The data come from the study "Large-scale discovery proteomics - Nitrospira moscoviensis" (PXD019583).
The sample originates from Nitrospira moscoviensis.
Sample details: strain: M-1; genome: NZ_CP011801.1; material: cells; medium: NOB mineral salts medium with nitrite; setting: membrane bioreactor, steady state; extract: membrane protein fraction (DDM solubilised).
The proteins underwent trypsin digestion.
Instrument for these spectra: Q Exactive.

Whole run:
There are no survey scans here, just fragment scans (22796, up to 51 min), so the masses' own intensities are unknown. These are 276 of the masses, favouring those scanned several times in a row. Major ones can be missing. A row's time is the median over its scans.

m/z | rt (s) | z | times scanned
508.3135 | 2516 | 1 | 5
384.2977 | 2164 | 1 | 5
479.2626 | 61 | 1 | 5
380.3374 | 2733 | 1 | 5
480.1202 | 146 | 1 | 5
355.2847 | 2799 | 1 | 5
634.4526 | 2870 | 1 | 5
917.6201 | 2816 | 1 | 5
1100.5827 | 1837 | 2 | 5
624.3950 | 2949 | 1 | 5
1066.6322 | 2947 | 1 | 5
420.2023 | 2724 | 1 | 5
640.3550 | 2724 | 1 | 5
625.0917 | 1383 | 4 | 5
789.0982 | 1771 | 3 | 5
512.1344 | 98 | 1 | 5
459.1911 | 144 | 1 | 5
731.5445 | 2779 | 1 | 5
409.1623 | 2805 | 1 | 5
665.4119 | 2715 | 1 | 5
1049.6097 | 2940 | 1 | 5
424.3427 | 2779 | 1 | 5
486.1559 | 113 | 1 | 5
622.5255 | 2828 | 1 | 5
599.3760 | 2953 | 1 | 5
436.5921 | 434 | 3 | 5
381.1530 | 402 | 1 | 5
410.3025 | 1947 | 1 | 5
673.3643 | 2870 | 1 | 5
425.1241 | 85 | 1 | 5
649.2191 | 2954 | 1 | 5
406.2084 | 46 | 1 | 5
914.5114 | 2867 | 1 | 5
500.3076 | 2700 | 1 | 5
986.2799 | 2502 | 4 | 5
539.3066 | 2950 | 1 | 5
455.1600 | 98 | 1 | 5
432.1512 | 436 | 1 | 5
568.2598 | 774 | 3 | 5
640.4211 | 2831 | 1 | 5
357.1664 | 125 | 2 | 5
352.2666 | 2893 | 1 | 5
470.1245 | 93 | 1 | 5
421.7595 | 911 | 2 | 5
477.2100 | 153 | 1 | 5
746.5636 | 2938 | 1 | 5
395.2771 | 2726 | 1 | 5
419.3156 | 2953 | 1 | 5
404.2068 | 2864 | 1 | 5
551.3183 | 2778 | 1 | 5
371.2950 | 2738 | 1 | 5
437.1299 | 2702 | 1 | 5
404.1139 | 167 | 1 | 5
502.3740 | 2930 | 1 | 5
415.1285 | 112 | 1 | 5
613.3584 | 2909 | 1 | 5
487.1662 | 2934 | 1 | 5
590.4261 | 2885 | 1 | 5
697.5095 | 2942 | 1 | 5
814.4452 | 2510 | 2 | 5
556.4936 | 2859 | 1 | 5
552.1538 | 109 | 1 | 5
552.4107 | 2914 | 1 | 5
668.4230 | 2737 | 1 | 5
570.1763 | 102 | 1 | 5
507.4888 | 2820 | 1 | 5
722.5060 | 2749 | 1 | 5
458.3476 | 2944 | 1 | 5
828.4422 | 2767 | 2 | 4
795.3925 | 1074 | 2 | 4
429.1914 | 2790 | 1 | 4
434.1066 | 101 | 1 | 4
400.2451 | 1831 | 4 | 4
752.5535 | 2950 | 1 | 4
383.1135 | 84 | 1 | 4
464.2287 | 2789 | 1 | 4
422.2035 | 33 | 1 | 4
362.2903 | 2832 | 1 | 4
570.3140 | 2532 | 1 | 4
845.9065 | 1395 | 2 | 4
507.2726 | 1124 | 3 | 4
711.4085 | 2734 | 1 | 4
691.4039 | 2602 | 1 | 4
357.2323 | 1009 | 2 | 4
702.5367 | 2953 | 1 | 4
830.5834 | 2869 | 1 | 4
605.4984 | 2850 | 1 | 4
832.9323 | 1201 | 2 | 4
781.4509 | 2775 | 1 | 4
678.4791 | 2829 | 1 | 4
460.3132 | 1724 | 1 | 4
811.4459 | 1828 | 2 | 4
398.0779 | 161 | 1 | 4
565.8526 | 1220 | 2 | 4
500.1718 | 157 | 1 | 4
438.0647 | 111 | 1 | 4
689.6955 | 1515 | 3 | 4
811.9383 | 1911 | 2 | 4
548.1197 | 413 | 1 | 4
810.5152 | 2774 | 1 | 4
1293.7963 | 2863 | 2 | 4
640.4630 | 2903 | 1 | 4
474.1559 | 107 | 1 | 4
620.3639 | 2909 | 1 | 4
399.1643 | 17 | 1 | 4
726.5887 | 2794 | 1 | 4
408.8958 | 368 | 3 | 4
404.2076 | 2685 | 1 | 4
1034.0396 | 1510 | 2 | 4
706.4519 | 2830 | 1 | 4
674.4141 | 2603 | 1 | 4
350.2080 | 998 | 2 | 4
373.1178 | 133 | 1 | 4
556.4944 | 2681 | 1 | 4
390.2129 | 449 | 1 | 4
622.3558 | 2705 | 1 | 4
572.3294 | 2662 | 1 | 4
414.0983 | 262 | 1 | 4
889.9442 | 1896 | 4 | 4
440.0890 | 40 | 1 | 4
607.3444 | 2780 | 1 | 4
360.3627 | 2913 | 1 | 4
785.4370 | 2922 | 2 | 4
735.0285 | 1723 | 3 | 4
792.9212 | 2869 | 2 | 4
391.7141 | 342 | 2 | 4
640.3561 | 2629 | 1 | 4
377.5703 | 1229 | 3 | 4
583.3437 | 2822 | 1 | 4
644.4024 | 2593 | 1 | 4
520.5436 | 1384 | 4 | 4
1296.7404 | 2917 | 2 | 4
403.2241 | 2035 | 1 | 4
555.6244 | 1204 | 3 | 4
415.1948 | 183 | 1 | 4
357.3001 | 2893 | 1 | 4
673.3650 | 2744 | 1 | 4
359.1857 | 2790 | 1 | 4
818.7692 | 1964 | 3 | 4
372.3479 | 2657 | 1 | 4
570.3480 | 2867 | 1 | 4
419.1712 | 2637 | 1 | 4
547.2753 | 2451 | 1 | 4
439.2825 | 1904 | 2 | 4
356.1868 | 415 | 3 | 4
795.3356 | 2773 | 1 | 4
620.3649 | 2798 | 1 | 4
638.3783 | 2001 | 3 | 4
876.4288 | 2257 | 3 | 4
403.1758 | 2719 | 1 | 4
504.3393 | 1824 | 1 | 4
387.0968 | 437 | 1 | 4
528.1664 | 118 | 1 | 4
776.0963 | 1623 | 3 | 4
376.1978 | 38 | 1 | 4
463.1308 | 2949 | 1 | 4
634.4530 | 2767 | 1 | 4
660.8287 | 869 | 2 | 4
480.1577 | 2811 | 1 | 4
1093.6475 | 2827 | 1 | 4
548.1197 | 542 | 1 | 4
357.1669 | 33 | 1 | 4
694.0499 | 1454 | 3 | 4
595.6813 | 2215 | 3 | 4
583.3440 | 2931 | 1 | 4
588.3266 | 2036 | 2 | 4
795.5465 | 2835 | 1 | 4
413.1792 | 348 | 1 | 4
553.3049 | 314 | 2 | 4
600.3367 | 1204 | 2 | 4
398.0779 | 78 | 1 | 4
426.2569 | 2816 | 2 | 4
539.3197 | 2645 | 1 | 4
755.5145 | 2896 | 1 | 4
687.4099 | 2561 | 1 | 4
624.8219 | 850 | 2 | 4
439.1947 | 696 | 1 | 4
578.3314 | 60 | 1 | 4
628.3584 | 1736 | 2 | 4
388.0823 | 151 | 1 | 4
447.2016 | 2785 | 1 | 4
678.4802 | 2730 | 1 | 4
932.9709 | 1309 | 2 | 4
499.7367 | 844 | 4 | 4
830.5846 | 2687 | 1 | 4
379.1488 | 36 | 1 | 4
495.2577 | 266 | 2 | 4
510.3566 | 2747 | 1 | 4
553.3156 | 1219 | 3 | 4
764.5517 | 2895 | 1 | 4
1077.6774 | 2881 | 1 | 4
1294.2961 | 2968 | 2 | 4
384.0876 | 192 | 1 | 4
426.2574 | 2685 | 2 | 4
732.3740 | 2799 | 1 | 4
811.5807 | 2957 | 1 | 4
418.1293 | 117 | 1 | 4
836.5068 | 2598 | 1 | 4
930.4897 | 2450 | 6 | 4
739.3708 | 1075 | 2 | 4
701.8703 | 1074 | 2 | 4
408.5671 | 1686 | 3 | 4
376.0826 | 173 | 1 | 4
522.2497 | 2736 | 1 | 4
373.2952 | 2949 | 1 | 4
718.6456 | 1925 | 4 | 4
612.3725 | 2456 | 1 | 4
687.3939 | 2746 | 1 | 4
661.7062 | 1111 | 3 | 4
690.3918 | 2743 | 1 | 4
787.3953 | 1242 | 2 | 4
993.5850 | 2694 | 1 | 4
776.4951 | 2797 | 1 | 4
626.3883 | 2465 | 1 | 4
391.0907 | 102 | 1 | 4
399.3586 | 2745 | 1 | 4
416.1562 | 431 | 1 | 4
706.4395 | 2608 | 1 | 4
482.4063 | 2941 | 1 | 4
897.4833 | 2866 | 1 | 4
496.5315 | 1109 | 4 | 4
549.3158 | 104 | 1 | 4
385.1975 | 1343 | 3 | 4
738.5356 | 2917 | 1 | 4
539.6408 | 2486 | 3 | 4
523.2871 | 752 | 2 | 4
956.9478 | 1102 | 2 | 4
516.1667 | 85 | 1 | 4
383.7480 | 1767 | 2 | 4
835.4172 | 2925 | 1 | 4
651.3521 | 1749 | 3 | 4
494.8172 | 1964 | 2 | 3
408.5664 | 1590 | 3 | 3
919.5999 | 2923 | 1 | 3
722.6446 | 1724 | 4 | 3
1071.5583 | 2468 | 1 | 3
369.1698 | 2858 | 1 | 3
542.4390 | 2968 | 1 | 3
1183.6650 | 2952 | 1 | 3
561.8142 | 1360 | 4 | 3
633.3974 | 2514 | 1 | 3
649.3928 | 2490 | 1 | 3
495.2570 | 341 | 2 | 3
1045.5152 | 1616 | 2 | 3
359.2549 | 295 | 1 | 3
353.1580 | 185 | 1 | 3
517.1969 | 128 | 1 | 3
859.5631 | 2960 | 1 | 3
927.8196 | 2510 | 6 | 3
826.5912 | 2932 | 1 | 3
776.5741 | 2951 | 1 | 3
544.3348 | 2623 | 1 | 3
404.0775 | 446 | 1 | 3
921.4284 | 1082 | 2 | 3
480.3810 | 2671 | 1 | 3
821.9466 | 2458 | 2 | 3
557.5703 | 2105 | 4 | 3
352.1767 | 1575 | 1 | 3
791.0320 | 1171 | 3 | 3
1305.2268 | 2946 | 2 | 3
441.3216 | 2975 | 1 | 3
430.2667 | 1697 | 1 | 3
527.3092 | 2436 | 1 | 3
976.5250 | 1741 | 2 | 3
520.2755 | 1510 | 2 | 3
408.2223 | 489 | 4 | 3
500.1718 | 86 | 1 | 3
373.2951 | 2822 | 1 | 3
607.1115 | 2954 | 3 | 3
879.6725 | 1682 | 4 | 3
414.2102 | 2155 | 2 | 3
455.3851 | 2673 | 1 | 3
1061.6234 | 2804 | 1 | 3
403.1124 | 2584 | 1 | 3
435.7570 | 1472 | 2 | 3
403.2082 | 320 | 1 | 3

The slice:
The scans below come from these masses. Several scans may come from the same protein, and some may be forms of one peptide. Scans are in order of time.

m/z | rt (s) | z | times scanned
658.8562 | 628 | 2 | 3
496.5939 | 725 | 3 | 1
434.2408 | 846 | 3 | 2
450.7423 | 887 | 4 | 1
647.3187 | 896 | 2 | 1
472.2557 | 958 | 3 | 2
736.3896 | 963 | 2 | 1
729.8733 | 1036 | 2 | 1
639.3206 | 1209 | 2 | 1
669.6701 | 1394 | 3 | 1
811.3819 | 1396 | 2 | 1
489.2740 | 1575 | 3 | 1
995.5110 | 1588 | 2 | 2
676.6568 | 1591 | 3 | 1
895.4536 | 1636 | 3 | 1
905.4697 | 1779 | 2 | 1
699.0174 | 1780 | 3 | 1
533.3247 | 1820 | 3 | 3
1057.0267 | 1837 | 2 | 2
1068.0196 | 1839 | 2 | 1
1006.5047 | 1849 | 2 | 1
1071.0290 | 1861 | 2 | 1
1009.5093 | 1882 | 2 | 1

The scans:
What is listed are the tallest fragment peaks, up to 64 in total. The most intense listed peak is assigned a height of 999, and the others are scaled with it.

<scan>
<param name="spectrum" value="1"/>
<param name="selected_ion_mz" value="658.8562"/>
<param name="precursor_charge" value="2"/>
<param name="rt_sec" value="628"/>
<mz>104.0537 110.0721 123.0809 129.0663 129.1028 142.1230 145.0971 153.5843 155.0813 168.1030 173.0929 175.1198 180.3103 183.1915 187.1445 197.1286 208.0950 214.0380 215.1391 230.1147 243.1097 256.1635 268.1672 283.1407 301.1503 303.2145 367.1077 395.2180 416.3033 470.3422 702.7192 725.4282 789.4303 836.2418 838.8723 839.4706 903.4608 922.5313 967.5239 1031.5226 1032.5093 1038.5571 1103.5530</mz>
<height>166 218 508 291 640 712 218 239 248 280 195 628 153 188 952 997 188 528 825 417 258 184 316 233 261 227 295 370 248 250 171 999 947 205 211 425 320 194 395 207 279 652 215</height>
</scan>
Peptide candidates:
#1 ITAGANPM[Oxidation]EIKR - 0.99
Explained peaks: y1 (175.1198), y2 (303.2145), y3 (416.3033), y6 (789.4303), y6(2+) (395.2180), y7 (903.4608), y9 (1031.5226), b2 (215.1391), y6-CH4SO (725.4282), y7-CH4SO (839.4706), b2-H2O (197.1286), b3-H2O (268.1672), a2 (187.1445), internal TAG (230.1147), internal GAN (243.1097), internal ANP (283.1407), internal TAGA (301.1503), imm M (104.0537)

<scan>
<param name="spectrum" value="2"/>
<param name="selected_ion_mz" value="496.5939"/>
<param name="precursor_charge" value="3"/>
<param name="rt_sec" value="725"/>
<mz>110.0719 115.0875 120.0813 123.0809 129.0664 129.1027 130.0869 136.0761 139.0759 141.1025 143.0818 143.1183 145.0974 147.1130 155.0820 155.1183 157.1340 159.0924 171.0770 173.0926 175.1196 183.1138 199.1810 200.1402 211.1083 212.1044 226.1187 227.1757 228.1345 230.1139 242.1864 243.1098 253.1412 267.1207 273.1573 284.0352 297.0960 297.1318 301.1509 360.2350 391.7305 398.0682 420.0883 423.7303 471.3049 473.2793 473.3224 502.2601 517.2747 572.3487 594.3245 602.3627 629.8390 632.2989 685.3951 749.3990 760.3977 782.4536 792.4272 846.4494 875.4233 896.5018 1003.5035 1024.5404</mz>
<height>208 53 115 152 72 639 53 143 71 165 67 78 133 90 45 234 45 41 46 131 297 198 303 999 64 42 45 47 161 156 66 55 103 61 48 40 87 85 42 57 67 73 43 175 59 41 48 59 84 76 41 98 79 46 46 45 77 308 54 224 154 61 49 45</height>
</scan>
Peptide candidates:
#1 NITAGANPM[Oxidation]EIK[Carbamidomethyl]R - 0.75
#2 something else - 0.25
Explained peaks: y1 (175.1196), y2 (360.2350), y3 (473.3224), y4 (602.3627), y5 (749.3990), y6 (846.4494), y6(2+) (423.7303), b2 (228.1345), y6-CH4SO (782.4536), y6-CH4SO(2+) (391.7305), y7-CH4SO (896.5018), b2-NH3 (211.1083), a2 (200.1402), internal TAG-H2O (212.1044), internal TAG (230.1139), internal GAN (243.1098), internal TAGA (301.1509)

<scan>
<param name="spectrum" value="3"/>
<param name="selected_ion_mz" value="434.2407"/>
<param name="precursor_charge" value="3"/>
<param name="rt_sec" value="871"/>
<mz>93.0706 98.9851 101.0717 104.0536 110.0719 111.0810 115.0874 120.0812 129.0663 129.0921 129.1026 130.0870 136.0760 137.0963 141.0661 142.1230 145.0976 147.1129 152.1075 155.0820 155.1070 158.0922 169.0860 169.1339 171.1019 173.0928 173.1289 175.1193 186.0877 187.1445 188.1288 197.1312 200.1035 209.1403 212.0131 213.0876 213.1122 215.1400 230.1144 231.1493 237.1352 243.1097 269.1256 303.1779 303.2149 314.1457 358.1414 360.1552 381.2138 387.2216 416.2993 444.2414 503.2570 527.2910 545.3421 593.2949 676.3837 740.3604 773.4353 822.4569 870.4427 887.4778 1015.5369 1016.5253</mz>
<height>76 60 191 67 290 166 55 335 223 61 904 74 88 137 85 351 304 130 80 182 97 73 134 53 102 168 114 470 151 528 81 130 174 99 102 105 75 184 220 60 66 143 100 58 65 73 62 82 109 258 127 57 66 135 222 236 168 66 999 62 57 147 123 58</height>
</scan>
Relative to scan 1, this peptide measures about 16.00 Da lighter. Recurring here: scan 1's b2, y1, y2 and y3. Moved by the same mass, divided by the ion's charge: scan 1's y6 to 773.4353, y6(2+) to 387.2216, y7 to 887.4778, y9 to 1015.5369.
Peptide candidates:
#1 ITAGANPMEIKR - 0.99
Explained peaks: y1 (175.1193), y2 (303.2149), y3 (416.2993), y4 (545.3421), y5 (676.3837), y6 (773.4353), y6(2+) (387.2216), y7 (887.4778), y7(2+) (444.2414), y9 (1015.5369), b2 (215.1400), y1-NH3 (158.0922), b2-H2O (197.1312), a2 (187.1445), internal AGA (200.1035), internal TAG (230.1144), internal GAN (243.1097), internal AGAN (314.1457), internal PME (358.1414), imm M (104.0536)

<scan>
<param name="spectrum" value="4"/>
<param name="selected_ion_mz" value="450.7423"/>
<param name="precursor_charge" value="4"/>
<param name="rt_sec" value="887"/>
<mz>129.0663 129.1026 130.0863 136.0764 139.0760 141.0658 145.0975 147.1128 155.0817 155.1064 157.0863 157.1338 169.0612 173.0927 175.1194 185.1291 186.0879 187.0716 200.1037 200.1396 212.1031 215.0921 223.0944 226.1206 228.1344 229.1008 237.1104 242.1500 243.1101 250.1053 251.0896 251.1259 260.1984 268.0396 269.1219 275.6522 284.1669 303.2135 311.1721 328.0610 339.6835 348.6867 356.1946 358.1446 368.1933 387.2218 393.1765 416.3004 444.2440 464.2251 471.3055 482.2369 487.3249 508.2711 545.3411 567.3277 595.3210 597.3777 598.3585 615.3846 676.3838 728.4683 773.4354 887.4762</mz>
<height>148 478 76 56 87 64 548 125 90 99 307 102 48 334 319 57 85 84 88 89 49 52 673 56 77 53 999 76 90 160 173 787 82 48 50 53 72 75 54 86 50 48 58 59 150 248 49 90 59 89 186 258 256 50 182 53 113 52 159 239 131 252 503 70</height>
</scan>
Against scan 3, this peptide measures about 499.24 Da heavier. Recurring here: scan 3's y2, y3, y4, y5, y6, y6(2+), y7 and y7(2+).
Peptide candidates:
#1 EGAKNITAGANPMEIKR - 0.99
Explained peaks: y1 (175.1194), y2 (303.2135), y3 (416.3004), y4 (545.3411), y5 (676.3838), y6 (773.4354), y6(2+) (387.2218), y7 (887.4762), y7(2+) (444.2440), y9(2+) (508.2711), b2 (187.0716), y3-NH3(2+) (200.1396), b2-H2O (169.0612), b4-H2O (368.1933), b5-H2O (482.2369), b6-H2O (595.3210), b7-H2O(2+) (348.6867), internal AGA (200.1037), internal GAN (243.1101), internal PME (358.1446)

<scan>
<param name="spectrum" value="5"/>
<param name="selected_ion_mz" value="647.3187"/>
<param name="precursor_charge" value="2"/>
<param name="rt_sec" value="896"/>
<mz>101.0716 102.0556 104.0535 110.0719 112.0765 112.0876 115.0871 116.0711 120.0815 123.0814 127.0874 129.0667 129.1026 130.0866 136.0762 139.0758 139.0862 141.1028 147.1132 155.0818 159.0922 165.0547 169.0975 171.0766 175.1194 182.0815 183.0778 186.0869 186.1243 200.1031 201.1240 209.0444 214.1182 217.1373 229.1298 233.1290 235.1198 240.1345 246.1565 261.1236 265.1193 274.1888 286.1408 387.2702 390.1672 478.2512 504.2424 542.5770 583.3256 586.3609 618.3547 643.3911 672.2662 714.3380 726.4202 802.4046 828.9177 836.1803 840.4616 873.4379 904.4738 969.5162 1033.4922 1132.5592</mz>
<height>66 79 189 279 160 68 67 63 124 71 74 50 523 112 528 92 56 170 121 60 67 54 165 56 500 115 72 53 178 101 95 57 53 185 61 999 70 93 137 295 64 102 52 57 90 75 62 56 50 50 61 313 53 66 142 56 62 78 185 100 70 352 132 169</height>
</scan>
Peptide candidates:
#1 PYENM[Oxidation]GAQLVR - 0.99
Explained peaks: y1 (175.1194), y2 (274.1888), y3 (387.2702), y5 (586.3609), y6 (643.3911), y8 (904.4738), b2 (261.1236), b3 (390.1672), y9-CH4SO (969.5162), a2 (233.1290), imm Q (101.0716), imm E (102.0556), imm M (104.0535), imm R-NH3 (112.0876), imm Y (136.0762)

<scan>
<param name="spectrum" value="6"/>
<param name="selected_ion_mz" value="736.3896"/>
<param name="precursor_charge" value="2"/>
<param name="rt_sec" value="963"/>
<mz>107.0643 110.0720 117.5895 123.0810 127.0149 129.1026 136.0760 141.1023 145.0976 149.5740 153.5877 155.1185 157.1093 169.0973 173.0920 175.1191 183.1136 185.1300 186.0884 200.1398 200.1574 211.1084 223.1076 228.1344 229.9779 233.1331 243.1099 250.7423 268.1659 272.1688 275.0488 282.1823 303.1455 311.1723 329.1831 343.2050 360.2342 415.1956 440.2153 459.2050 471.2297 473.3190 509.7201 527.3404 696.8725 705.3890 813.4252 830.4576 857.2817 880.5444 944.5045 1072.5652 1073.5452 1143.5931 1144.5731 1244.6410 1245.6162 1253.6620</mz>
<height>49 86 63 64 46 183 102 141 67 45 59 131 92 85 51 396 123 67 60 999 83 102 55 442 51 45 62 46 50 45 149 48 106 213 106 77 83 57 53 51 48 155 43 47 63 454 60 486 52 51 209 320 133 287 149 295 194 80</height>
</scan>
Peptide candidates:
#1 NITAGANPMEIK[Carbamidomethyl]R - 0.90
Explained peaks: y1 (175.1191), y2 (360.2342), y3 (473.3190), y6 (830.4576), y7 (944.5045), y9 (1072.5652), y10 (1143.5931), y11 (1244.6410), b2 (228.1344), b3 (329.1831), y1-H2O (157.1093), y2-NH3 (343.2050), y6-NH3 (813.4252), b2-NH3 (211.1084), b3-H2O (311.1723), b5-NH3 (440.2153), a2 (200.1398), internal TA-CO (145.0976), internal TA (173.0920), internal AN (186.0884), internal GAN (243.1099), internal PMEI (471.2297)

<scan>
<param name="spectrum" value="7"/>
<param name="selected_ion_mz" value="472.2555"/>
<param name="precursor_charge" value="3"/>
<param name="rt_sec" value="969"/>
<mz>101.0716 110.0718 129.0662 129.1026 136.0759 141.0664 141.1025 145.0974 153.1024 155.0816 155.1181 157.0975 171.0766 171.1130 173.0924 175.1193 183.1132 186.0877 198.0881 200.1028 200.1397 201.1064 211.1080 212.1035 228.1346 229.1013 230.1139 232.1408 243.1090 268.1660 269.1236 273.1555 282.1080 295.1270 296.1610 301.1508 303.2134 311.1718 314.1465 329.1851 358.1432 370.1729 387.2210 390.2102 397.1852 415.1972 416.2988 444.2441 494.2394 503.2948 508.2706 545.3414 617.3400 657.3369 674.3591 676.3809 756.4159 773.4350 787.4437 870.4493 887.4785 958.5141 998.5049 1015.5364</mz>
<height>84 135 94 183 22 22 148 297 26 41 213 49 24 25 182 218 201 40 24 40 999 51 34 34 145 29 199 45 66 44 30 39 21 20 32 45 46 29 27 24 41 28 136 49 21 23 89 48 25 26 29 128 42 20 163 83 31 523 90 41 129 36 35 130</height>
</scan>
Against scan 6, the neutral mass is about 57.02 Da lighter. The peaks in common include scan 6's b2, b3 and y1. Shifted by that mass: that scan's y2 to 303.2134, y3 to 416.2988, y6 to 773.4350, y7 to 887.4785, y9 to 1015.5364.
Peptide candidates:
#1 NITAGANPMEIKR - 0.99
Explained peaks: y1 (175.1193), y2 (303.2134), y3 (416.2988), y4 (545.3414), y5 (676.3809), y6 (773.4350), y6(2+) (387.2210), y7 (887.4785), y7(2+) (444.2441), y8 (958.5141), y9 (1015.5364), y9(2+) (508.2706), b2 (228.1346), b3 (329.1851), y7-NH3 (870.4493), y9-NH3 (998.5049), b2-NH3 (211.1080), b3-H2O (311.1718), a2 (200.1397), internal AG-CO (101.0716), internal AG (129.0662), internal TA-CO (145.0974), internal TA-H2O (155.0816), internal TA (173.0924), internal AN (186.0877), internal AGA (200.1028), internal PM-CO (201.1064), internal NP (212.1035), internal PM (229.1013), internal TAG (230.1139), internal GAN (243.1090), internal TAGA (301.1508), internal AGAN (314.1465), internal PME (358.1432)

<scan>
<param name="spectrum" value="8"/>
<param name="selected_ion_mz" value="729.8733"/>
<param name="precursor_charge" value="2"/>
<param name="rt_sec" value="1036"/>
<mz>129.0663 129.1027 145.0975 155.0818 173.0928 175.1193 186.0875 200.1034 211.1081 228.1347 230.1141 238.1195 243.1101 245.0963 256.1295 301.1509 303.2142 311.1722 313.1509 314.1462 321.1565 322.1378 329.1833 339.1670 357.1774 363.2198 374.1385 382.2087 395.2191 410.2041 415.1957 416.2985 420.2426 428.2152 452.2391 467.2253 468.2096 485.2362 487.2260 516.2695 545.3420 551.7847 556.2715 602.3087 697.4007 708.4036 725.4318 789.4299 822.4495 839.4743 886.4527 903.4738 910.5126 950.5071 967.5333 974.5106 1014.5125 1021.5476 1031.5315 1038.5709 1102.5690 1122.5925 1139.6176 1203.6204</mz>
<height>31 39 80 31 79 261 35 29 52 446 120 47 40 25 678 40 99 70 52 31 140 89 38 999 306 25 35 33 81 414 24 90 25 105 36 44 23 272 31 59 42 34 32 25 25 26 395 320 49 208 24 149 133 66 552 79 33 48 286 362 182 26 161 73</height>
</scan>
Compared with scan 7, this peptide measures about 43.99 Da heavier. The peaks in common include that scan's y1, y2, y3 and y4.
Peptide candidates:
#1 [Formyl]-NITAGANPM[Oxidation]EIKR - 0.85
#2 something else - 0.15
Explained peaks: y1 (175.1193), y2 (303.2142), y3 (416.2985), y4 (545.3420), y6 (789.4299), y6(2+) (395.2191), y7 (903.4738), y7(2+) (452.2391), y8 (974.5106), y9 (1031.5315), y9(2+) (516.2695), y10 (1102.5690), y10(2+) (551.7847), y11 (1203.6204), y11(2+) (602.3087), b2 (256.1295), b3 (357.1774), b4 (428.2152), b5 (485.2362), b6 (556.2715), y6-CH4SO (725.4318), y6-CH4SO(2+) (363.2198), y7-CH4SO (839.4743), y7-NH3 (886.4527), y7-CH4SO(2+) (420.2426), y8-CH4SO (910.5126), y9-CH4SO (967.5333), y9-NH3 (1014.5125), y10-CH4SO (1038.5709), y11-CH4SO (1139.6176), b2-H2O (238.1195), b3-H2O (339.1670), b4-H2O (410.2041), b5-H2O (467.2253), b5-NH3 (468.2096), a2 (228.1347), a3 (329.1833), internal AG (129.0663), internal TA-CO (145.0975), internal TA-H2O (155.0818), internal TA (173.0928), internal AN (186.0875), internal AGA (200.1034), internal TAG (230.1141), internal GAN (243.1101), internal PM[Oxidation] (245.0963), internal TAGA (301.1509), internal AGAN (314.1462), internal PM[Oxidation]E (374.1385), internal PM[Oxidation]EI (487.2260)

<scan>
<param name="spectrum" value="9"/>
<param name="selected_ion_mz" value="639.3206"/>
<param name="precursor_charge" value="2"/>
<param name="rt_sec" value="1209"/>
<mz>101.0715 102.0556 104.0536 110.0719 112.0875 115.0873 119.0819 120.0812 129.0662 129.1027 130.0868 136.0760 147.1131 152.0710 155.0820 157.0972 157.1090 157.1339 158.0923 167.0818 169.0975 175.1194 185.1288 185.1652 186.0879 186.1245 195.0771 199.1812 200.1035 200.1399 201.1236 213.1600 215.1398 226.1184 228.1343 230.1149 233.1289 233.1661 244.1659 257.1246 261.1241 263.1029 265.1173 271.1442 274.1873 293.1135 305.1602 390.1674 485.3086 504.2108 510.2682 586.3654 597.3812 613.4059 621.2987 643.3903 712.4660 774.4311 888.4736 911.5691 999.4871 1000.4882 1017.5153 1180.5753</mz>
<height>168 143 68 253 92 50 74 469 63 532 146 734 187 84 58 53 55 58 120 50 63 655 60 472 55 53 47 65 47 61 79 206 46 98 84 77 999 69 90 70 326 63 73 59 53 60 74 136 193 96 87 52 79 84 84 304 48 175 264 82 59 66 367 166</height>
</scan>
Against scan 5, this peptide measures about 16.00 Da lighter. The peaks in common include that scan's b2, b3, y1, y2, y5 and y6. Moved by the same mass: scan 5's y8 to 888.4736.
Peptide candidates:
#1 PYENMGAQLVR - 0.99
Explained peaks: y1 (175.1194), y2 (274.1873), y5 (586.3654), y6 (643.3903), y7 (774.4311), y8 (888.4736), y9 (1017.5153), y10 (1180.5753), b2 (261.1241), b3 (390.1674), b4 (504.2108), y1-H2O (157.1090), y1-NH3 (158.0923), y9-NH3 (1000.4882), a2 (233.1289), internal GA (129.0662), internal LV-CO (185.1652), internal AQ (200.1035), internal LV (213.1600), internal GAQ (257.1246), internal YE-CO (265.1173), internal YE (293.1135), imm Q (101.0715), imm E (102.0556), imm M (104.0536), imm R-NH3 (112.0875), imm Y (136.0760)

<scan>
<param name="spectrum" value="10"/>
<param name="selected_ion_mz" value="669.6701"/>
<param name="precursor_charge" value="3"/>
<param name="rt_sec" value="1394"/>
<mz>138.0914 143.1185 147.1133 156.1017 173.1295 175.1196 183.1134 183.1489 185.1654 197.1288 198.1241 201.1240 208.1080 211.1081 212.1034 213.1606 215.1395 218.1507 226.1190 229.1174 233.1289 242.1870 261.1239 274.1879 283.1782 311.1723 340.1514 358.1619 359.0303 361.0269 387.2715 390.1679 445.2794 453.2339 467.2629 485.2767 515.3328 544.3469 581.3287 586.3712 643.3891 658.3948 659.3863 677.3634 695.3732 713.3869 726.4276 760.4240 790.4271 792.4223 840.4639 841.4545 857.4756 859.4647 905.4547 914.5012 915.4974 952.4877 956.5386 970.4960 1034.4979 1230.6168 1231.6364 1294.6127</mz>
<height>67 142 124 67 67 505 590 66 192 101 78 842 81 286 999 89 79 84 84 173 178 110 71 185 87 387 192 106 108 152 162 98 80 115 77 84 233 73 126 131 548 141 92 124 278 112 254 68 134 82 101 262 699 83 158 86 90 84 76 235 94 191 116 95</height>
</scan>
Compared with scan 5, this peptide measures about 713.37 Da heavier. Shared peaks include that scan's y1, y2, y3, y5 and y6.
Peptide candidates:
#1 EVELKNPYEN[Deamidated]M[Oxidation]GAQLVR - 0.99
Explained peaks: y1 (175.1196), y2 (274.1879), y3 (387.2715), y4 (515.3328), y5 (586.3712), y6 (643.3891), y7 (790.4271), y8 (905.4547), y8(2+) (453.2339), y9 (1034.4979), y11 (1294.6127), b2 (229.1174), b3 (358.1619), b6 (713.3869), y7-CH4SO (726.4276), y8-CH4SO (841.4545), y9-CH4SO (970.4960), y11-CH4SO (1230.6168), b2-H2O (211.1081), b3-H2O (340.1514), b5-H2O (581.3287), b6-H2O (695.3732), b7-H2O (792.4223), a2 (201.1240), internal PYE (390.1679), internal ELKN (485.2767)

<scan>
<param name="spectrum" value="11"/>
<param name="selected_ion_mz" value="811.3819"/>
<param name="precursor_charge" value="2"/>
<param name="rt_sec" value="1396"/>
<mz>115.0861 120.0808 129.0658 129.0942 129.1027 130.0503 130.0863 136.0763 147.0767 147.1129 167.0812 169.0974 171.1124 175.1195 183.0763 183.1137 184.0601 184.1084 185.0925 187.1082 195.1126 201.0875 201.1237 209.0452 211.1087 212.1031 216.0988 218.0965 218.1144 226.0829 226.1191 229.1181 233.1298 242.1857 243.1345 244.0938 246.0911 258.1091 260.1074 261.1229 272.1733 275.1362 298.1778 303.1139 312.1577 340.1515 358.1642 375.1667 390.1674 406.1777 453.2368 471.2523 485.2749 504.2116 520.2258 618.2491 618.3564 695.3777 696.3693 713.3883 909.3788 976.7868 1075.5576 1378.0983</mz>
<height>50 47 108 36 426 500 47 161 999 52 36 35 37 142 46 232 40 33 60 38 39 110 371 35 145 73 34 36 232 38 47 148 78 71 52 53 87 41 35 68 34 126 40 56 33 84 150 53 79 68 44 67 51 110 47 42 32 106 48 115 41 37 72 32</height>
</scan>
Compared with scan 10, the neutral mass is about 385.24 Da lighter. The peaks in common include that scan's b2, b3 and b6. Shifted by that mass: scan 10's y8 to 520.2258 (y5 here), y11 to 909.3788 (y8 here).
Peptide candidates:
#1 EVELKNPYENMGAQ - 0.99
Explained peaks: y1 (147.0767), y2 (218.1144), y3 (275.1362), y4 (406.1777), y5 (520.2258), y8 (909.3788), b2 (229.1181), b3 (358.1642), b4 (471.2523), b6 (713.3883), y1-H2O (129.0658), y1-NH3 (130.0503), y2-NH3 (201.0875), y3-NH3 (258.1091), b2-H2O (211.1087), b3-H2O (340.1515), b4-H2O (453.2368), b6-H2O (695.3777), b6-NH3 (696.3693), a2 (201.1237), internal NP-CO (184.1084), internal NP (212.1031), internal EN-CO (216.0988), internal NM-CO (218.0965), internal EN-H2O (226.0829), internal PY-CO (233.1298), internal LK (242.1857), internal EL (243.1345), internal EN (244.0938), internal NM (246.0911), internal MGA (260.1074), internal PY (261.1229), internal NMG (303.1139), internal NPY (375.1667), internal PYE (390.1674), internal ELKN (485.2749), internal NPYE (504.2116), imm Y (136.0763)

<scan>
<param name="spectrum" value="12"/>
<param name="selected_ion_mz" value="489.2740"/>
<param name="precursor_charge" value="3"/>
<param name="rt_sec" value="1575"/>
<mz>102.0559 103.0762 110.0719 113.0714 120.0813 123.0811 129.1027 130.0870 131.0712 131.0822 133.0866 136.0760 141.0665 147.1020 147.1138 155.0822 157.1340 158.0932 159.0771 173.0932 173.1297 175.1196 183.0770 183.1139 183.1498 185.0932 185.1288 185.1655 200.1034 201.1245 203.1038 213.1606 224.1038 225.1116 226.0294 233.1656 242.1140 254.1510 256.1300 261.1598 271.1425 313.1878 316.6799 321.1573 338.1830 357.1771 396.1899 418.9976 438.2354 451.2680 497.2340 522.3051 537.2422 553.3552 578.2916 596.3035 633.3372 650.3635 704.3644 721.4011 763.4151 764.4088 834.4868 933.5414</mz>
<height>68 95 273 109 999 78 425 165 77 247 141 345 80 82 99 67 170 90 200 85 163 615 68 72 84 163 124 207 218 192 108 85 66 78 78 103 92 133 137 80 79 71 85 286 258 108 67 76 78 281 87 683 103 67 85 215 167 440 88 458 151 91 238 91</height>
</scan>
Peptide candidates:
#1 GTTTATVLAQAIYR - 0.99
Explained peaks: y1 (175.1196), y2 (338.1830), y3 (451.2680), y4 (522.3051), y5 (650.3635), y6 (721.4011), y7 (834.4868), b2 (159.0771), y1-NH3 (158.0932), y2-NH3 (321.1573), y5-NH3 (633.3372), b2-H2O (141.0665), b3-H2O (242.1140), a2 (131.0822), internal TA-H2O (155.0822), internal LA-CO (157.1340), internal TA (173.0932), internal TV-CO (173.1297), internal TV-H2O (183.1139), internal TT-H2O (185.0932), internal LA (185.1288), internal VL-CO (185.1655), internal AQ (200.1034), internal TV (201.1245), internal TT (203.1038), internal VL (213.1606), internal AQA (271.1425), internal LAQ (313.1878), imm Y (136.0760)

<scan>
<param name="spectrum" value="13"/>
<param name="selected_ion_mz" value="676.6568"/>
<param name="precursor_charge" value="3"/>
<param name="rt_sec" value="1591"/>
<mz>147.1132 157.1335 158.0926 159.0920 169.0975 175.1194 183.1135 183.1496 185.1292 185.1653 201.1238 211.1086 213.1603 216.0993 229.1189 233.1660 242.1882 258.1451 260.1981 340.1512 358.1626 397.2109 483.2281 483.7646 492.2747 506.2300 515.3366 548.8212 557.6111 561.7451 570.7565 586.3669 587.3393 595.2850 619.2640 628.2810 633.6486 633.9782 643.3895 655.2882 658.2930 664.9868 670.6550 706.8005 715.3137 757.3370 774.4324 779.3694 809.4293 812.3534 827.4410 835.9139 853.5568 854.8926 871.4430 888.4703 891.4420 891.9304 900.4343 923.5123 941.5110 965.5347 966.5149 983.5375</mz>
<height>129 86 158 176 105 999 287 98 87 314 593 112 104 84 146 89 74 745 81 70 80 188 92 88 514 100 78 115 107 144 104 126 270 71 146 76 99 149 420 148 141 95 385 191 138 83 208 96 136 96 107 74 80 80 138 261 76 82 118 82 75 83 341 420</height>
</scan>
Compared with scan 9, the neutral mass is about 750.32 Da heavier. Recurring here: scan 9's y1, y5, y6, y7 and y8.
Peptide candidates:
#1 EVELKNPYENMGAQLVR plus a calcium ion in place of two protons (+37.947 Da), site not determined - 0.90
Explained peaks: y1 (175.1194), y4 (515.3366), y5 (586.3669), y6 (643.3895), y7 (774.4324), y8 (888.4703), y11(2+) (658.2930), y12(2+) (715.3137), y13(2+) (779.3694), y14(2+) (835.9139), y15(2+) (900.4343), y16(3+) (633.6486), b2 (229.1189), b3 (358.1626), b9(2+) (570.7565), y1-NH3 (158.0926), y8-NH3 (871.4430), y12-NH3(2+) (706.8005), b2-H2O (211.1086), b3-H2O (340.1512), b7-NH3(2+) (397.2109), b9-H2O(2+) (561.7451), b10-NH3(2+) (619.2640), b14-H2O(2+) (812.3534), a2 (201.1238), prec-H2O(3+) (670.6550), internal LV-CO (185.1653), internal LV (213.1603), internal LK (242.1882), y16(3+) 13C (633.9782)

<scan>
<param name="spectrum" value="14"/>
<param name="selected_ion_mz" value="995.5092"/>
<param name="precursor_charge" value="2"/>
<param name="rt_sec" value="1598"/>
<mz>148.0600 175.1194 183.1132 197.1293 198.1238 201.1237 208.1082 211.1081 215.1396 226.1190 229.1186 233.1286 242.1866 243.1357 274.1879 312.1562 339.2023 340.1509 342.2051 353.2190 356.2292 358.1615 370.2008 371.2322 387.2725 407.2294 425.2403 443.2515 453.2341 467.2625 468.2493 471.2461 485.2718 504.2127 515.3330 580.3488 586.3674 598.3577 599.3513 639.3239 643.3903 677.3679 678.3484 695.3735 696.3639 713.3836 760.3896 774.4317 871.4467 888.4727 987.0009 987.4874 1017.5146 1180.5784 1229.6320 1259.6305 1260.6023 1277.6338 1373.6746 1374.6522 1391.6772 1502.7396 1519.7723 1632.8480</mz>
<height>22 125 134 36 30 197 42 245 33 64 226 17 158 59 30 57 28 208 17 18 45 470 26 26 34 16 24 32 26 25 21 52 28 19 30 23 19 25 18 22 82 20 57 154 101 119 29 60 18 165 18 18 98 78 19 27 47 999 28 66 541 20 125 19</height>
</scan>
Relative to scan 13, this peptide measures about 37.94 Da lighter. The peaks in common include scan 13's b2, b3, y1, y4, y5, y6, y7 and y8. Shifted by that mass, divided by the ion's charge: scan 13's y11(2+) to 639.3239, y13(2+) to 760.3896.
Peptide candidates:
#1 EVELKNPYENMGAQLVR - 0.99
Explained peaks: y1 (175.1194), y2 (274.1879), y3 (387.2725), y4 (515.3330), y5 (586.3674), y6 (643.3903), y7 (774.4317), y8 (888.4727), y9 (1017.5146), y10 (1180.5784), y11 (1277.6338), y11(2+) (639.3239), y12 (1391.6772), y13 (1519.7723), y13(2+) (760.3896), y14 (1632.8480), b2 (229.1186), b3 (358.1615), b4 (471.2461), b6 (713.3836), y8-NH3 (871.4467), y11-H2O (1259.6305), y11-NH3 (1260.6023), y12-H2O (1373.6746), y12-NH3 (1374.6522), y13-NH3 (1502.7396), b2-H2O (211.1081), b3-H2O (340.1509), b4-H2O (453.2341), b6-H2O (695.3735), b6-NH3 (696.3639), a2 (201.1237), a4 (443.2515), prec-NH3(2+) (987.0009), internal EL-CO (215.1396), internal LK (242.1866), internal EL (243.1357), internal VEL (342.2051), internal ELK-H2O (353.2190), internal LKN (356.2292), internal ELK (371.2322), internal ELKN (485.2718), internal NPYE (504.2127)

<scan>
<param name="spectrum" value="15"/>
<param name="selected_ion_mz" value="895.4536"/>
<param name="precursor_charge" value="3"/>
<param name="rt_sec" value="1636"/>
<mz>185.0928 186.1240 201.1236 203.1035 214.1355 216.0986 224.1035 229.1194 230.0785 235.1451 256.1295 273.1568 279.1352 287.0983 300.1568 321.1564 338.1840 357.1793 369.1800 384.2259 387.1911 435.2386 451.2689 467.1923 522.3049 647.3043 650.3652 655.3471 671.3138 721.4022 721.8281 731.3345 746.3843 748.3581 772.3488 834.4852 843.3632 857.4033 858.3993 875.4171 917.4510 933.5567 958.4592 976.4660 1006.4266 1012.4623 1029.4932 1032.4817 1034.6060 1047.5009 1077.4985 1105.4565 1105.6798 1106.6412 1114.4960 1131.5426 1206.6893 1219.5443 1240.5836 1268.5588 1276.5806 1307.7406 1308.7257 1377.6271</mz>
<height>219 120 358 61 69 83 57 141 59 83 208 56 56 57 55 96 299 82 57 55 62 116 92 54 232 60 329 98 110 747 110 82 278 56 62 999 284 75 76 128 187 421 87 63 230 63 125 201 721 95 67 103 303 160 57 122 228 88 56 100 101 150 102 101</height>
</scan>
Against scan 12, the neutral mass is about 1218.54 Da heavier. Shared peaks include scan 12's y2, y3, y4, y5, y6 and y7. Moved by the same mass: scan 12's b2 to 1377.6271 (b14 here).
Peptide candidates:
#1 EVASK[Carbamidomethyl]TSDTAGDGTTTATVLAQAIYR - 0.70
#2 something else - 0.30
Explained peaks: y2 (338.1840), y3 (451.2689), y4 (522.3049), y5 (650.3652), y6 (721.4022), y7 (834.4852), y8 (933.5567), y9 (1034.6060), y11 (1206.6893), y12 (1307.7406), b2 (229.1194), b3 (300.1568), b4 (387.1911), b8 (875.4171), b9 (976.4660), b10 (1047.5009), b12 (1219.5443), b13 (1276.5806), b14 (1377.6271), y2-NH3 (321.1564), b4-H2O (369.1800), b6-H2O (655.3471), b8-H2O (857.4033), b9-H2O (958.4592), b10-H2O (1029.4932), a2 (201.1236), internal TT-H2O (185.0928), internal TT (203.1035), internal GDG (230.0785), internal SK[Carbamidomethyl] (273.1568), internal LAQA (384.2259), b8-H2O 13C (858.3993)

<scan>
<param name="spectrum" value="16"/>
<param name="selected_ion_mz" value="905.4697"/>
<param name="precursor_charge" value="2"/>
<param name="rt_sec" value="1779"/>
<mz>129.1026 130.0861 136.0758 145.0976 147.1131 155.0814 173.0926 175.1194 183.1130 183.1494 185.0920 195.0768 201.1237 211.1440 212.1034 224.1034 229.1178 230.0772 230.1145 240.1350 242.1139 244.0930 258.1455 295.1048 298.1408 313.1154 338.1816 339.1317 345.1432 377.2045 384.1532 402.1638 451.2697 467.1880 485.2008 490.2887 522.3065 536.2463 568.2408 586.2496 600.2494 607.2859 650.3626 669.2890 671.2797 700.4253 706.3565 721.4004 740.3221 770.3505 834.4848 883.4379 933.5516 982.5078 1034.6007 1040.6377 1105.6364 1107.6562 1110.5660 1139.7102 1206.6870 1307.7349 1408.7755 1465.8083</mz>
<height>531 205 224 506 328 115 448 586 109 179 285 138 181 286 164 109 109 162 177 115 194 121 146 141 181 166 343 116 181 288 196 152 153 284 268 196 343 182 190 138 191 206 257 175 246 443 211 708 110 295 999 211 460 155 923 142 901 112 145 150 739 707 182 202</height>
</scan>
Against scan 12, this peptide measures about 344.12 Da heavier. Recurring here: that scan's y1, y2, y3, y4, y5, y6 and y7.
Peptide candidates:
#1 TAGDGTTTATVLAQAIYR - 0.99
Explained peaks: y1 (175.1194), y2 (338.1816), y3 (451.2697), y4 (522.3065), y5 (650.3626), y6 (721.4004), y7 (834.4848), y8 (933.5516), y9 (1034.6007), y10 (1105.6364), y11 (1206.6870), y12 (1307.7349), y13 (1408.7755), y14 (1465.8083), b2 (173.0926), b3 (230.1145), b4 (345.1432), b5 (402.1638), b2-H2O (155.0814), b3-H2O (212.1034), b5-H2O (384.1532), b6-H2O (485.2008), b7-H2O (586.2496), a2 (145.0976), internal TV-H2O (183.1130), internal TV (201.1237), internal GDG (230.0772), internal AGD (244.0930), imm Y (136.0758)

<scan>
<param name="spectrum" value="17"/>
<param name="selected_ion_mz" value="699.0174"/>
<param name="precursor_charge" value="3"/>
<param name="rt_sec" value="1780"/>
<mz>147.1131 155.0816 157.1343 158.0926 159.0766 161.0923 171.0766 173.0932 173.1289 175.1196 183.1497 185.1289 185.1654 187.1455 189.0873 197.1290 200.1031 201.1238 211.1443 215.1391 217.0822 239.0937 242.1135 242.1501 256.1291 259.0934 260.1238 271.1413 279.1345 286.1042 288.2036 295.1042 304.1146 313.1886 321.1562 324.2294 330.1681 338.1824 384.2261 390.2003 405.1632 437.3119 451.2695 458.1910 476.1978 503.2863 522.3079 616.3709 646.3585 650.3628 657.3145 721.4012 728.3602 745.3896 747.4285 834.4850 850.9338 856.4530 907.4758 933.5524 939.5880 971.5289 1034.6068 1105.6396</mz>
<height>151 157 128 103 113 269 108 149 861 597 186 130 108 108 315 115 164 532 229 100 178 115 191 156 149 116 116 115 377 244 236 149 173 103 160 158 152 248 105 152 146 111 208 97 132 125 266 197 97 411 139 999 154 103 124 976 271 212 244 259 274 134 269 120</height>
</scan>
Peptide candidates: no reliable match

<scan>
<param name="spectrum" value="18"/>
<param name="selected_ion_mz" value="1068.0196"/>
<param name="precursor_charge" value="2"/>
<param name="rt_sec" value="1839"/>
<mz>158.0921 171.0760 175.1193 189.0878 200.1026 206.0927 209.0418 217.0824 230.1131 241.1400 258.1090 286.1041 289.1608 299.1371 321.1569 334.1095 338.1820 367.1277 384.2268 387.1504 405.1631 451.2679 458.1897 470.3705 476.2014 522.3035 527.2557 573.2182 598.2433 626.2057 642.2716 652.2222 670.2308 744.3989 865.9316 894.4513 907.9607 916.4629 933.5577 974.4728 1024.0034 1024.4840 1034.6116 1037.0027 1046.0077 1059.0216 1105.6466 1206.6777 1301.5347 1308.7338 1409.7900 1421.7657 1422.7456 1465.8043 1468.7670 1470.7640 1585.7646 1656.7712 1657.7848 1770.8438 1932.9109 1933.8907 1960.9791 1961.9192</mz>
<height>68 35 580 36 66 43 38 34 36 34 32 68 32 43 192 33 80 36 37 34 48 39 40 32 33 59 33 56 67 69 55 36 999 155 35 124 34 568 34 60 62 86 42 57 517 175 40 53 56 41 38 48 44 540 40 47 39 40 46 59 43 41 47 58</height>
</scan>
Compared with scan 16, the neutral mass is about 325.10 Da heavier. Recurring here: scan 16's y2, y3, y4, y8, y9, y10, y11 and y14. Moved by the same mass: scan 16's b4 to 670.2308 (b7 here).
Peptide candidates:
#1 TSDTAGDGTTTATVLAQAIYR + a sodium ion in place of a proton (+21.982 Da) (site open) - 0.90
Explained peaks: y1 (175.1193), y2 (338.1820), y3 (451.2679), y4 (522.3035), y8 (933.5577), y9 (1034.6116), y10 (1105.6466), y11 (1206.6777), y14 (1465.8043), y17(2+) (865.9316), y18(2+) (916.4629), b2 (189.0878), b4 (405.1631), b5 (476.2014), b7 (670.2308), b14 (1301.5347), y1-NH3 (158.0921), y2-NH3 (321.1569), y15-NH3 (1585.7646), y18-NH3(2+) (907.9607), b2-H2O (171.0760), b3-H2O (286.1041), b4-H2O (387.1504), b5-H2O (458.1897), b7-H2O (652.2222), prec-H2O(2+) (1059.0216), internal AQ (200.1026), internal DT (217.0824), internal TAG (230.1131), internal LAQA (384.2268)

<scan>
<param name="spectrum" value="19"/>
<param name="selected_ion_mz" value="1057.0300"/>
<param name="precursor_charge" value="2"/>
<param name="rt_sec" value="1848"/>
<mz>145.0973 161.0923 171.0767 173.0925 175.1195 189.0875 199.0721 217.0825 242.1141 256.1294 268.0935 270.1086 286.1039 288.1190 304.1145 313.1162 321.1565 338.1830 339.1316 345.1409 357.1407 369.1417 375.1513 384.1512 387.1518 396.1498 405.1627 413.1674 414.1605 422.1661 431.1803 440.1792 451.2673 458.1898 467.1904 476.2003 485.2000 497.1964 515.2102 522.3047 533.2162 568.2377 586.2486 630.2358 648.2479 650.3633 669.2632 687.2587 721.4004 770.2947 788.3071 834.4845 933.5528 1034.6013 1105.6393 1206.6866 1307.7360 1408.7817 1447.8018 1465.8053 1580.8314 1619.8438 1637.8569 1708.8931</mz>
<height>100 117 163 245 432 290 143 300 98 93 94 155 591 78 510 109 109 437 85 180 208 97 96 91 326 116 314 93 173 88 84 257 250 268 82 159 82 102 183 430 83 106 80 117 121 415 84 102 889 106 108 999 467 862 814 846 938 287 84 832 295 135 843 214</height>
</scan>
Relative to scan 18, the neutral mass is about 21.98 Da lighter. Recurring here: scan 18's y2, y3, y4, y8, y9, y10, y11 and y14. Moved by the same mass: that scan's b7 to 648.2479.
Peptide candidates:
#1 TSDTAGDGTTTATVLAQAIYR - 0.99
Explained peaks: y1 (175.1195), y2 (338.1830), y3 (451.2673), y4 (522.3047), y5 (650.3633), y6 (721.4004), y7 (834.4845), y8 (933.5528), y9 (1034.6013), y10 (1105.6393), y11 (1206.6866), y12 (1307.7360), y13 (1408.7817), y14 (1465.8053), y15 (1580.8314), y16 (1637.8569), y17 (1708.8931), b2 (189.0875), b3 (304.1145), b4 (405.1627), b5 (476.2003), b6 (533.2162), b7 (648.2479), y2-NH3 (321.1565), y14-H2O (1447.8018), y16-H2O (1619.8438), b2-H2O (171.0767), b3-H2O (286.1039), b4-H2O (387.1518), b5-H2O (458.1898), b6-H2O (515.2102), b7-H2O (630.2358), b8-H2O (687.2587), b9-H2O (788.3071), a2 (161.0923), internal TA-CO (145.0973), internal TA (173.0925), internal DT-H2O (199.0721), internal DT (217.0825), internal DTA-H2O (270.1086), internal DTA (288.1190), internal DTAG (345.1409), internal SDTA (375.1513)

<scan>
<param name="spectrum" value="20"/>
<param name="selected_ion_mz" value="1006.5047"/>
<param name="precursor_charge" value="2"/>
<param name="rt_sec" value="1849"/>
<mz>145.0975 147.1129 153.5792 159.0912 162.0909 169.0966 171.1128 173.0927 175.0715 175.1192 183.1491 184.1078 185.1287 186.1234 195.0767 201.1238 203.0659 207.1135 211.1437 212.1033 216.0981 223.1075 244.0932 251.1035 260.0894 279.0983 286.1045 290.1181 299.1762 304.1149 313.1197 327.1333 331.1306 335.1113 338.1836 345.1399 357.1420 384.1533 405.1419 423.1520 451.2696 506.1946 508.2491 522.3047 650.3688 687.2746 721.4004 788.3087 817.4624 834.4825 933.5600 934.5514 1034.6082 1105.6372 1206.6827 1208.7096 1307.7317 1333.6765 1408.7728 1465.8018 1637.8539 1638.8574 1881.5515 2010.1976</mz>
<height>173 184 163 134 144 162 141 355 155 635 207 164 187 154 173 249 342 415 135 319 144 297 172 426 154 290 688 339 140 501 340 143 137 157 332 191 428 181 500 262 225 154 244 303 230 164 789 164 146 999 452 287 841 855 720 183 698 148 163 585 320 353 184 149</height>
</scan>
Compared with scan 19, this peptide measures about 101.05 Da lighter. Shared peaks include scan 19's y8, y9, y10, y11, y12, y13, y14 and y16. Shifted by that mass: scan 19's b3 to 203.0659 (b2 here), b4 to 304.1149 (b3 here).
Peptide candidates:
#1 SDTAGDGTTTATVLAQAIYR - 0.99
Explained peaks: y1 (175.1192), y2 (338.1836), y3 (451.2696), y4 (522.3047), y5 (650.3688), y6 (721.4004), y7 (834.4825), y8 (933.5600), y9 (1034.6082), y10 (1105.6372), y11 (1206.6827), y12 (1307.7317), y13 (1408.7728), y14 (1465.8018), y16 (1637.8539), b2 (203.0659), b3 (304.1149), y7-NH3 (817.4624), b3-H2O (286.1045), b4-H2O (357.1420), b9-H2O (788.3087), a2 (175.0715), internal TA-CO (145.0975), internal TA (173.0927), internal LA (185.1287), internal TV (201.1238), internal AGD (244.0932), internal DTAG (345.1399), y16 13C (1638.8574)

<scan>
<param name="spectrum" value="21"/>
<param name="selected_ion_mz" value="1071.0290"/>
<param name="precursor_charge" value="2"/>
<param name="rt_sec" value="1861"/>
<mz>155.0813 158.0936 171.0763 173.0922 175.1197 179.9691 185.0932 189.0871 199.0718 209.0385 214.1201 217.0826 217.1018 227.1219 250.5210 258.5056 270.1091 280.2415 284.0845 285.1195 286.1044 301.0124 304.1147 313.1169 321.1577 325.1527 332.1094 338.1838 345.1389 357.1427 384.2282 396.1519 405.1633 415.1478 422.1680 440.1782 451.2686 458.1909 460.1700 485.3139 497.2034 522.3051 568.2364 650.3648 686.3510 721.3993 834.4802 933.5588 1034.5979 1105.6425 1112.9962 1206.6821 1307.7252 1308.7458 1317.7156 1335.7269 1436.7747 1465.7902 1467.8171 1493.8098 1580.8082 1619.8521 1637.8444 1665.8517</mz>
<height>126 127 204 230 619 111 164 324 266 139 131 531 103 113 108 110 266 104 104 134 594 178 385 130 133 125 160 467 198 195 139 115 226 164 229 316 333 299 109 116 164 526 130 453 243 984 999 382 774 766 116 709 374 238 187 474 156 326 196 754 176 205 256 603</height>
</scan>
Against scan 19, the neutral mass is about 28.00 Da heavier. The peaks in common include scan 19's y4, y5, y6, y7, y8, y9, y10 and y11. Shifted by that mass: scan 19's y12 to 1335.7269, y13 to 1436.7747, y14 to 1493.8098, y16 to 1665.8517.
Peptide candidates:
#1 TSDTAGDGTT[Formyl]TATVLAQAIYR - 0.65
#2 TSDTAGDGT[Formyl]TTATVLAQAIYR - 0.25
Same sequence; the site is what is uncertain.
Explained peaks under the best match: y1 (175.1197), y2 (338.1838), y3 (451.2686), y4 (522.3051), y5 (650.3648), y6 (721.3993), y7 (834.4802), y8 (933.5588), y9 (1034.5979), y10 (1105.6425), y11 (1206.6821), y12 (1335.7269), y13 (1436.7747), y14 (1493.8098), y16 (1665.8517), b2 (189.0871), b3 (304.1147), b4 (405.1633), y1-NH3 (158.0936), y2-NH3 (321.1577), y12-H2O (1317.7156), b2-H2O (171.0763), b3-H2O (286.1044), b5-H2O (458.1909), internal TA-H2O (155.0813), internal TA (173.0922), internal DT-H2O (199.0718), internal DT (217.0826), internal DTAG (345.1389), internal LAQA (384.2282)

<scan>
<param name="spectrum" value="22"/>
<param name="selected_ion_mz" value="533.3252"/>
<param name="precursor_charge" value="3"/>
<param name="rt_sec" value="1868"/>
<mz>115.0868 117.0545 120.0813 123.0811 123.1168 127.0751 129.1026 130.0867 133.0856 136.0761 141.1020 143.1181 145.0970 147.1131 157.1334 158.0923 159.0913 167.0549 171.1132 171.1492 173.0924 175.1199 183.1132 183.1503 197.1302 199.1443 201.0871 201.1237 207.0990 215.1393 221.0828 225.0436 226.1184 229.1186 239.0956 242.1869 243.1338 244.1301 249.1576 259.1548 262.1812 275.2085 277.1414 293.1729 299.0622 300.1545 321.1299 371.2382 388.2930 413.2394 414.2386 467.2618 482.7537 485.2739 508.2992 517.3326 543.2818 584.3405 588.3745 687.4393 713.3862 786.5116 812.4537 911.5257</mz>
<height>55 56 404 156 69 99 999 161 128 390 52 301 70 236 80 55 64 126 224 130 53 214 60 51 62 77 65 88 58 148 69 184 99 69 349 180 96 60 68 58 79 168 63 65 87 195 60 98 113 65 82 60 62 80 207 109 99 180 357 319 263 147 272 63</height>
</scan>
Peptide candidates:
#1 GIDKAVEVVVAELKK - 0.99
Explained peaks: y1 (147.1131), y2 (275.2085), y3 (388.2930), y4 (517.3326), y5 (588.3745), y6 (687.4393), y7 (786.5116), b2 (171.1132), b4 (414.2386), b5 (485.2739), b6 (584.3405), b7 (713.3862), b8 (812.4537), b9 (911.5257), y1-H2O (129.1026), y1-NH3 (130.0867), b5-H2O (467.2618), a2 (143.1181), internal AVE (300.1545), internal VAEL (413.2394)

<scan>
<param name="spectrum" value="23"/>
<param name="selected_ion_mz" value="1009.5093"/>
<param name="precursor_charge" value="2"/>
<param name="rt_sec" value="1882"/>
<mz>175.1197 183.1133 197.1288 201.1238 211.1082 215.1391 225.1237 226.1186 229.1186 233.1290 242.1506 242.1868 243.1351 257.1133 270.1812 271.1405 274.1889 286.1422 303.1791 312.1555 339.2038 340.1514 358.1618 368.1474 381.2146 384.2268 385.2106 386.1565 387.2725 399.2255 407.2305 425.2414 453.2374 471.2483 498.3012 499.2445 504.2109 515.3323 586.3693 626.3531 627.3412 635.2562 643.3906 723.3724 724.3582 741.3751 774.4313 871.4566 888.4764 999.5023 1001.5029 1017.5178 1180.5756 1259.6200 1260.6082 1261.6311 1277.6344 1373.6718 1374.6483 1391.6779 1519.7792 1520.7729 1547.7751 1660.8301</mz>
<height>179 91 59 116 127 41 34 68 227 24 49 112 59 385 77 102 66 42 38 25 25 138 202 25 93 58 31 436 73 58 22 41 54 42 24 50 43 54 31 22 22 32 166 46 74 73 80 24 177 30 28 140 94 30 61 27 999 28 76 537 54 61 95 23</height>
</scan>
Peptide candidates: unassigned

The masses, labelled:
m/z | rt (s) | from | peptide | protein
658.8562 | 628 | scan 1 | ITAGANPM[Oxidation]EIKR | groEL
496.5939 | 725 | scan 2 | NITAGANPM[Oxidation]EIK[Carbamidomethyl]R (uncertain) | groEL, if the peptide is right
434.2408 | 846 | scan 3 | ITAGANPMEIKR | groEL
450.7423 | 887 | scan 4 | EGAKNITAGANPMEIKR | groEL
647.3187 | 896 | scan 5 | PYENM[Oxidation]GAQLVR | groEL
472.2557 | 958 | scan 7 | NITAGANPMEIKR | groEL
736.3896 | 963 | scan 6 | NITAGANPMEIK[Carbamidomethyl]R | groEL
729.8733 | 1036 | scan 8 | [Formyl]-NITAGANPM[Oxidation]EIKR | groEL
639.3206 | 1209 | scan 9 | PYENMGAQLVR | groEL
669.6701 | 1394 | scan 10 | EVELKNPYEN[Deamidated]M[Oxidation]GAQLVR | groEL
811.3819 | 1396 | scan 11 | EVELKNPYENMGAQ | groEL
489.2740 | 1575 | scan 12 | GTTTATVLAQAIYR | groEL
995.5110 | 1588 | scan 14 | EVELKNPYENMGAQLVR | groEL
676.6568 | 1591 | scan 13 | EVELKNPYENMGAQLVR plus a calcium ion in place of two protons (+37.947 Da), site not determined | groEL
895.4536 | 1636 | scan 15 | EVASK[Carbamidomethyl]TSDTAGDGTTTATVLAQAIYR (uncertain) | groEL, if the peptide is right
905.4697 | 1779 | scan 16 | TAGDGTTTATVLAQAIYR | groEL
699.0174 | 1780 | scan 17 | no label | -
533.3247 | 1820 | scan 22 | GIDKAVEVVVAELKK | groEL
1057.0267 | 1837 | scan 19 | TSDTAGDGTTTATVLAQAIYR | groEL
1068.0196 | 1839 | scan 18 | TSDTAGDGTTTATVLAQAIYR + a sodium ion in place of a proton (+21.982 Da) (site open) | groEL
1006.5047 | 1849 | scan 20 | SDTAGDGTTTATVLAQAIYR | groEL
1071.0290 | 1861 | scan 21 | TSDTAGDGTT[Formyl]TATVLAQAIYR (site uncertain) | groEL
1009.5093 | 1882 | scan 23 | no label | -

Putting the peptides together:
- Scans 1, 3, 4, 5, 6, 7, 8, 9, 10, 11, 12, 13, 14, 16, 18, 19, 20, 21 and 22: 11 peptides of Chaperonin GroEL (groEL, A0A0K2G9S5). These scans cover residues 58-74 and 80-132 of its 545 residues. Scans 2 and 15 may belong here too.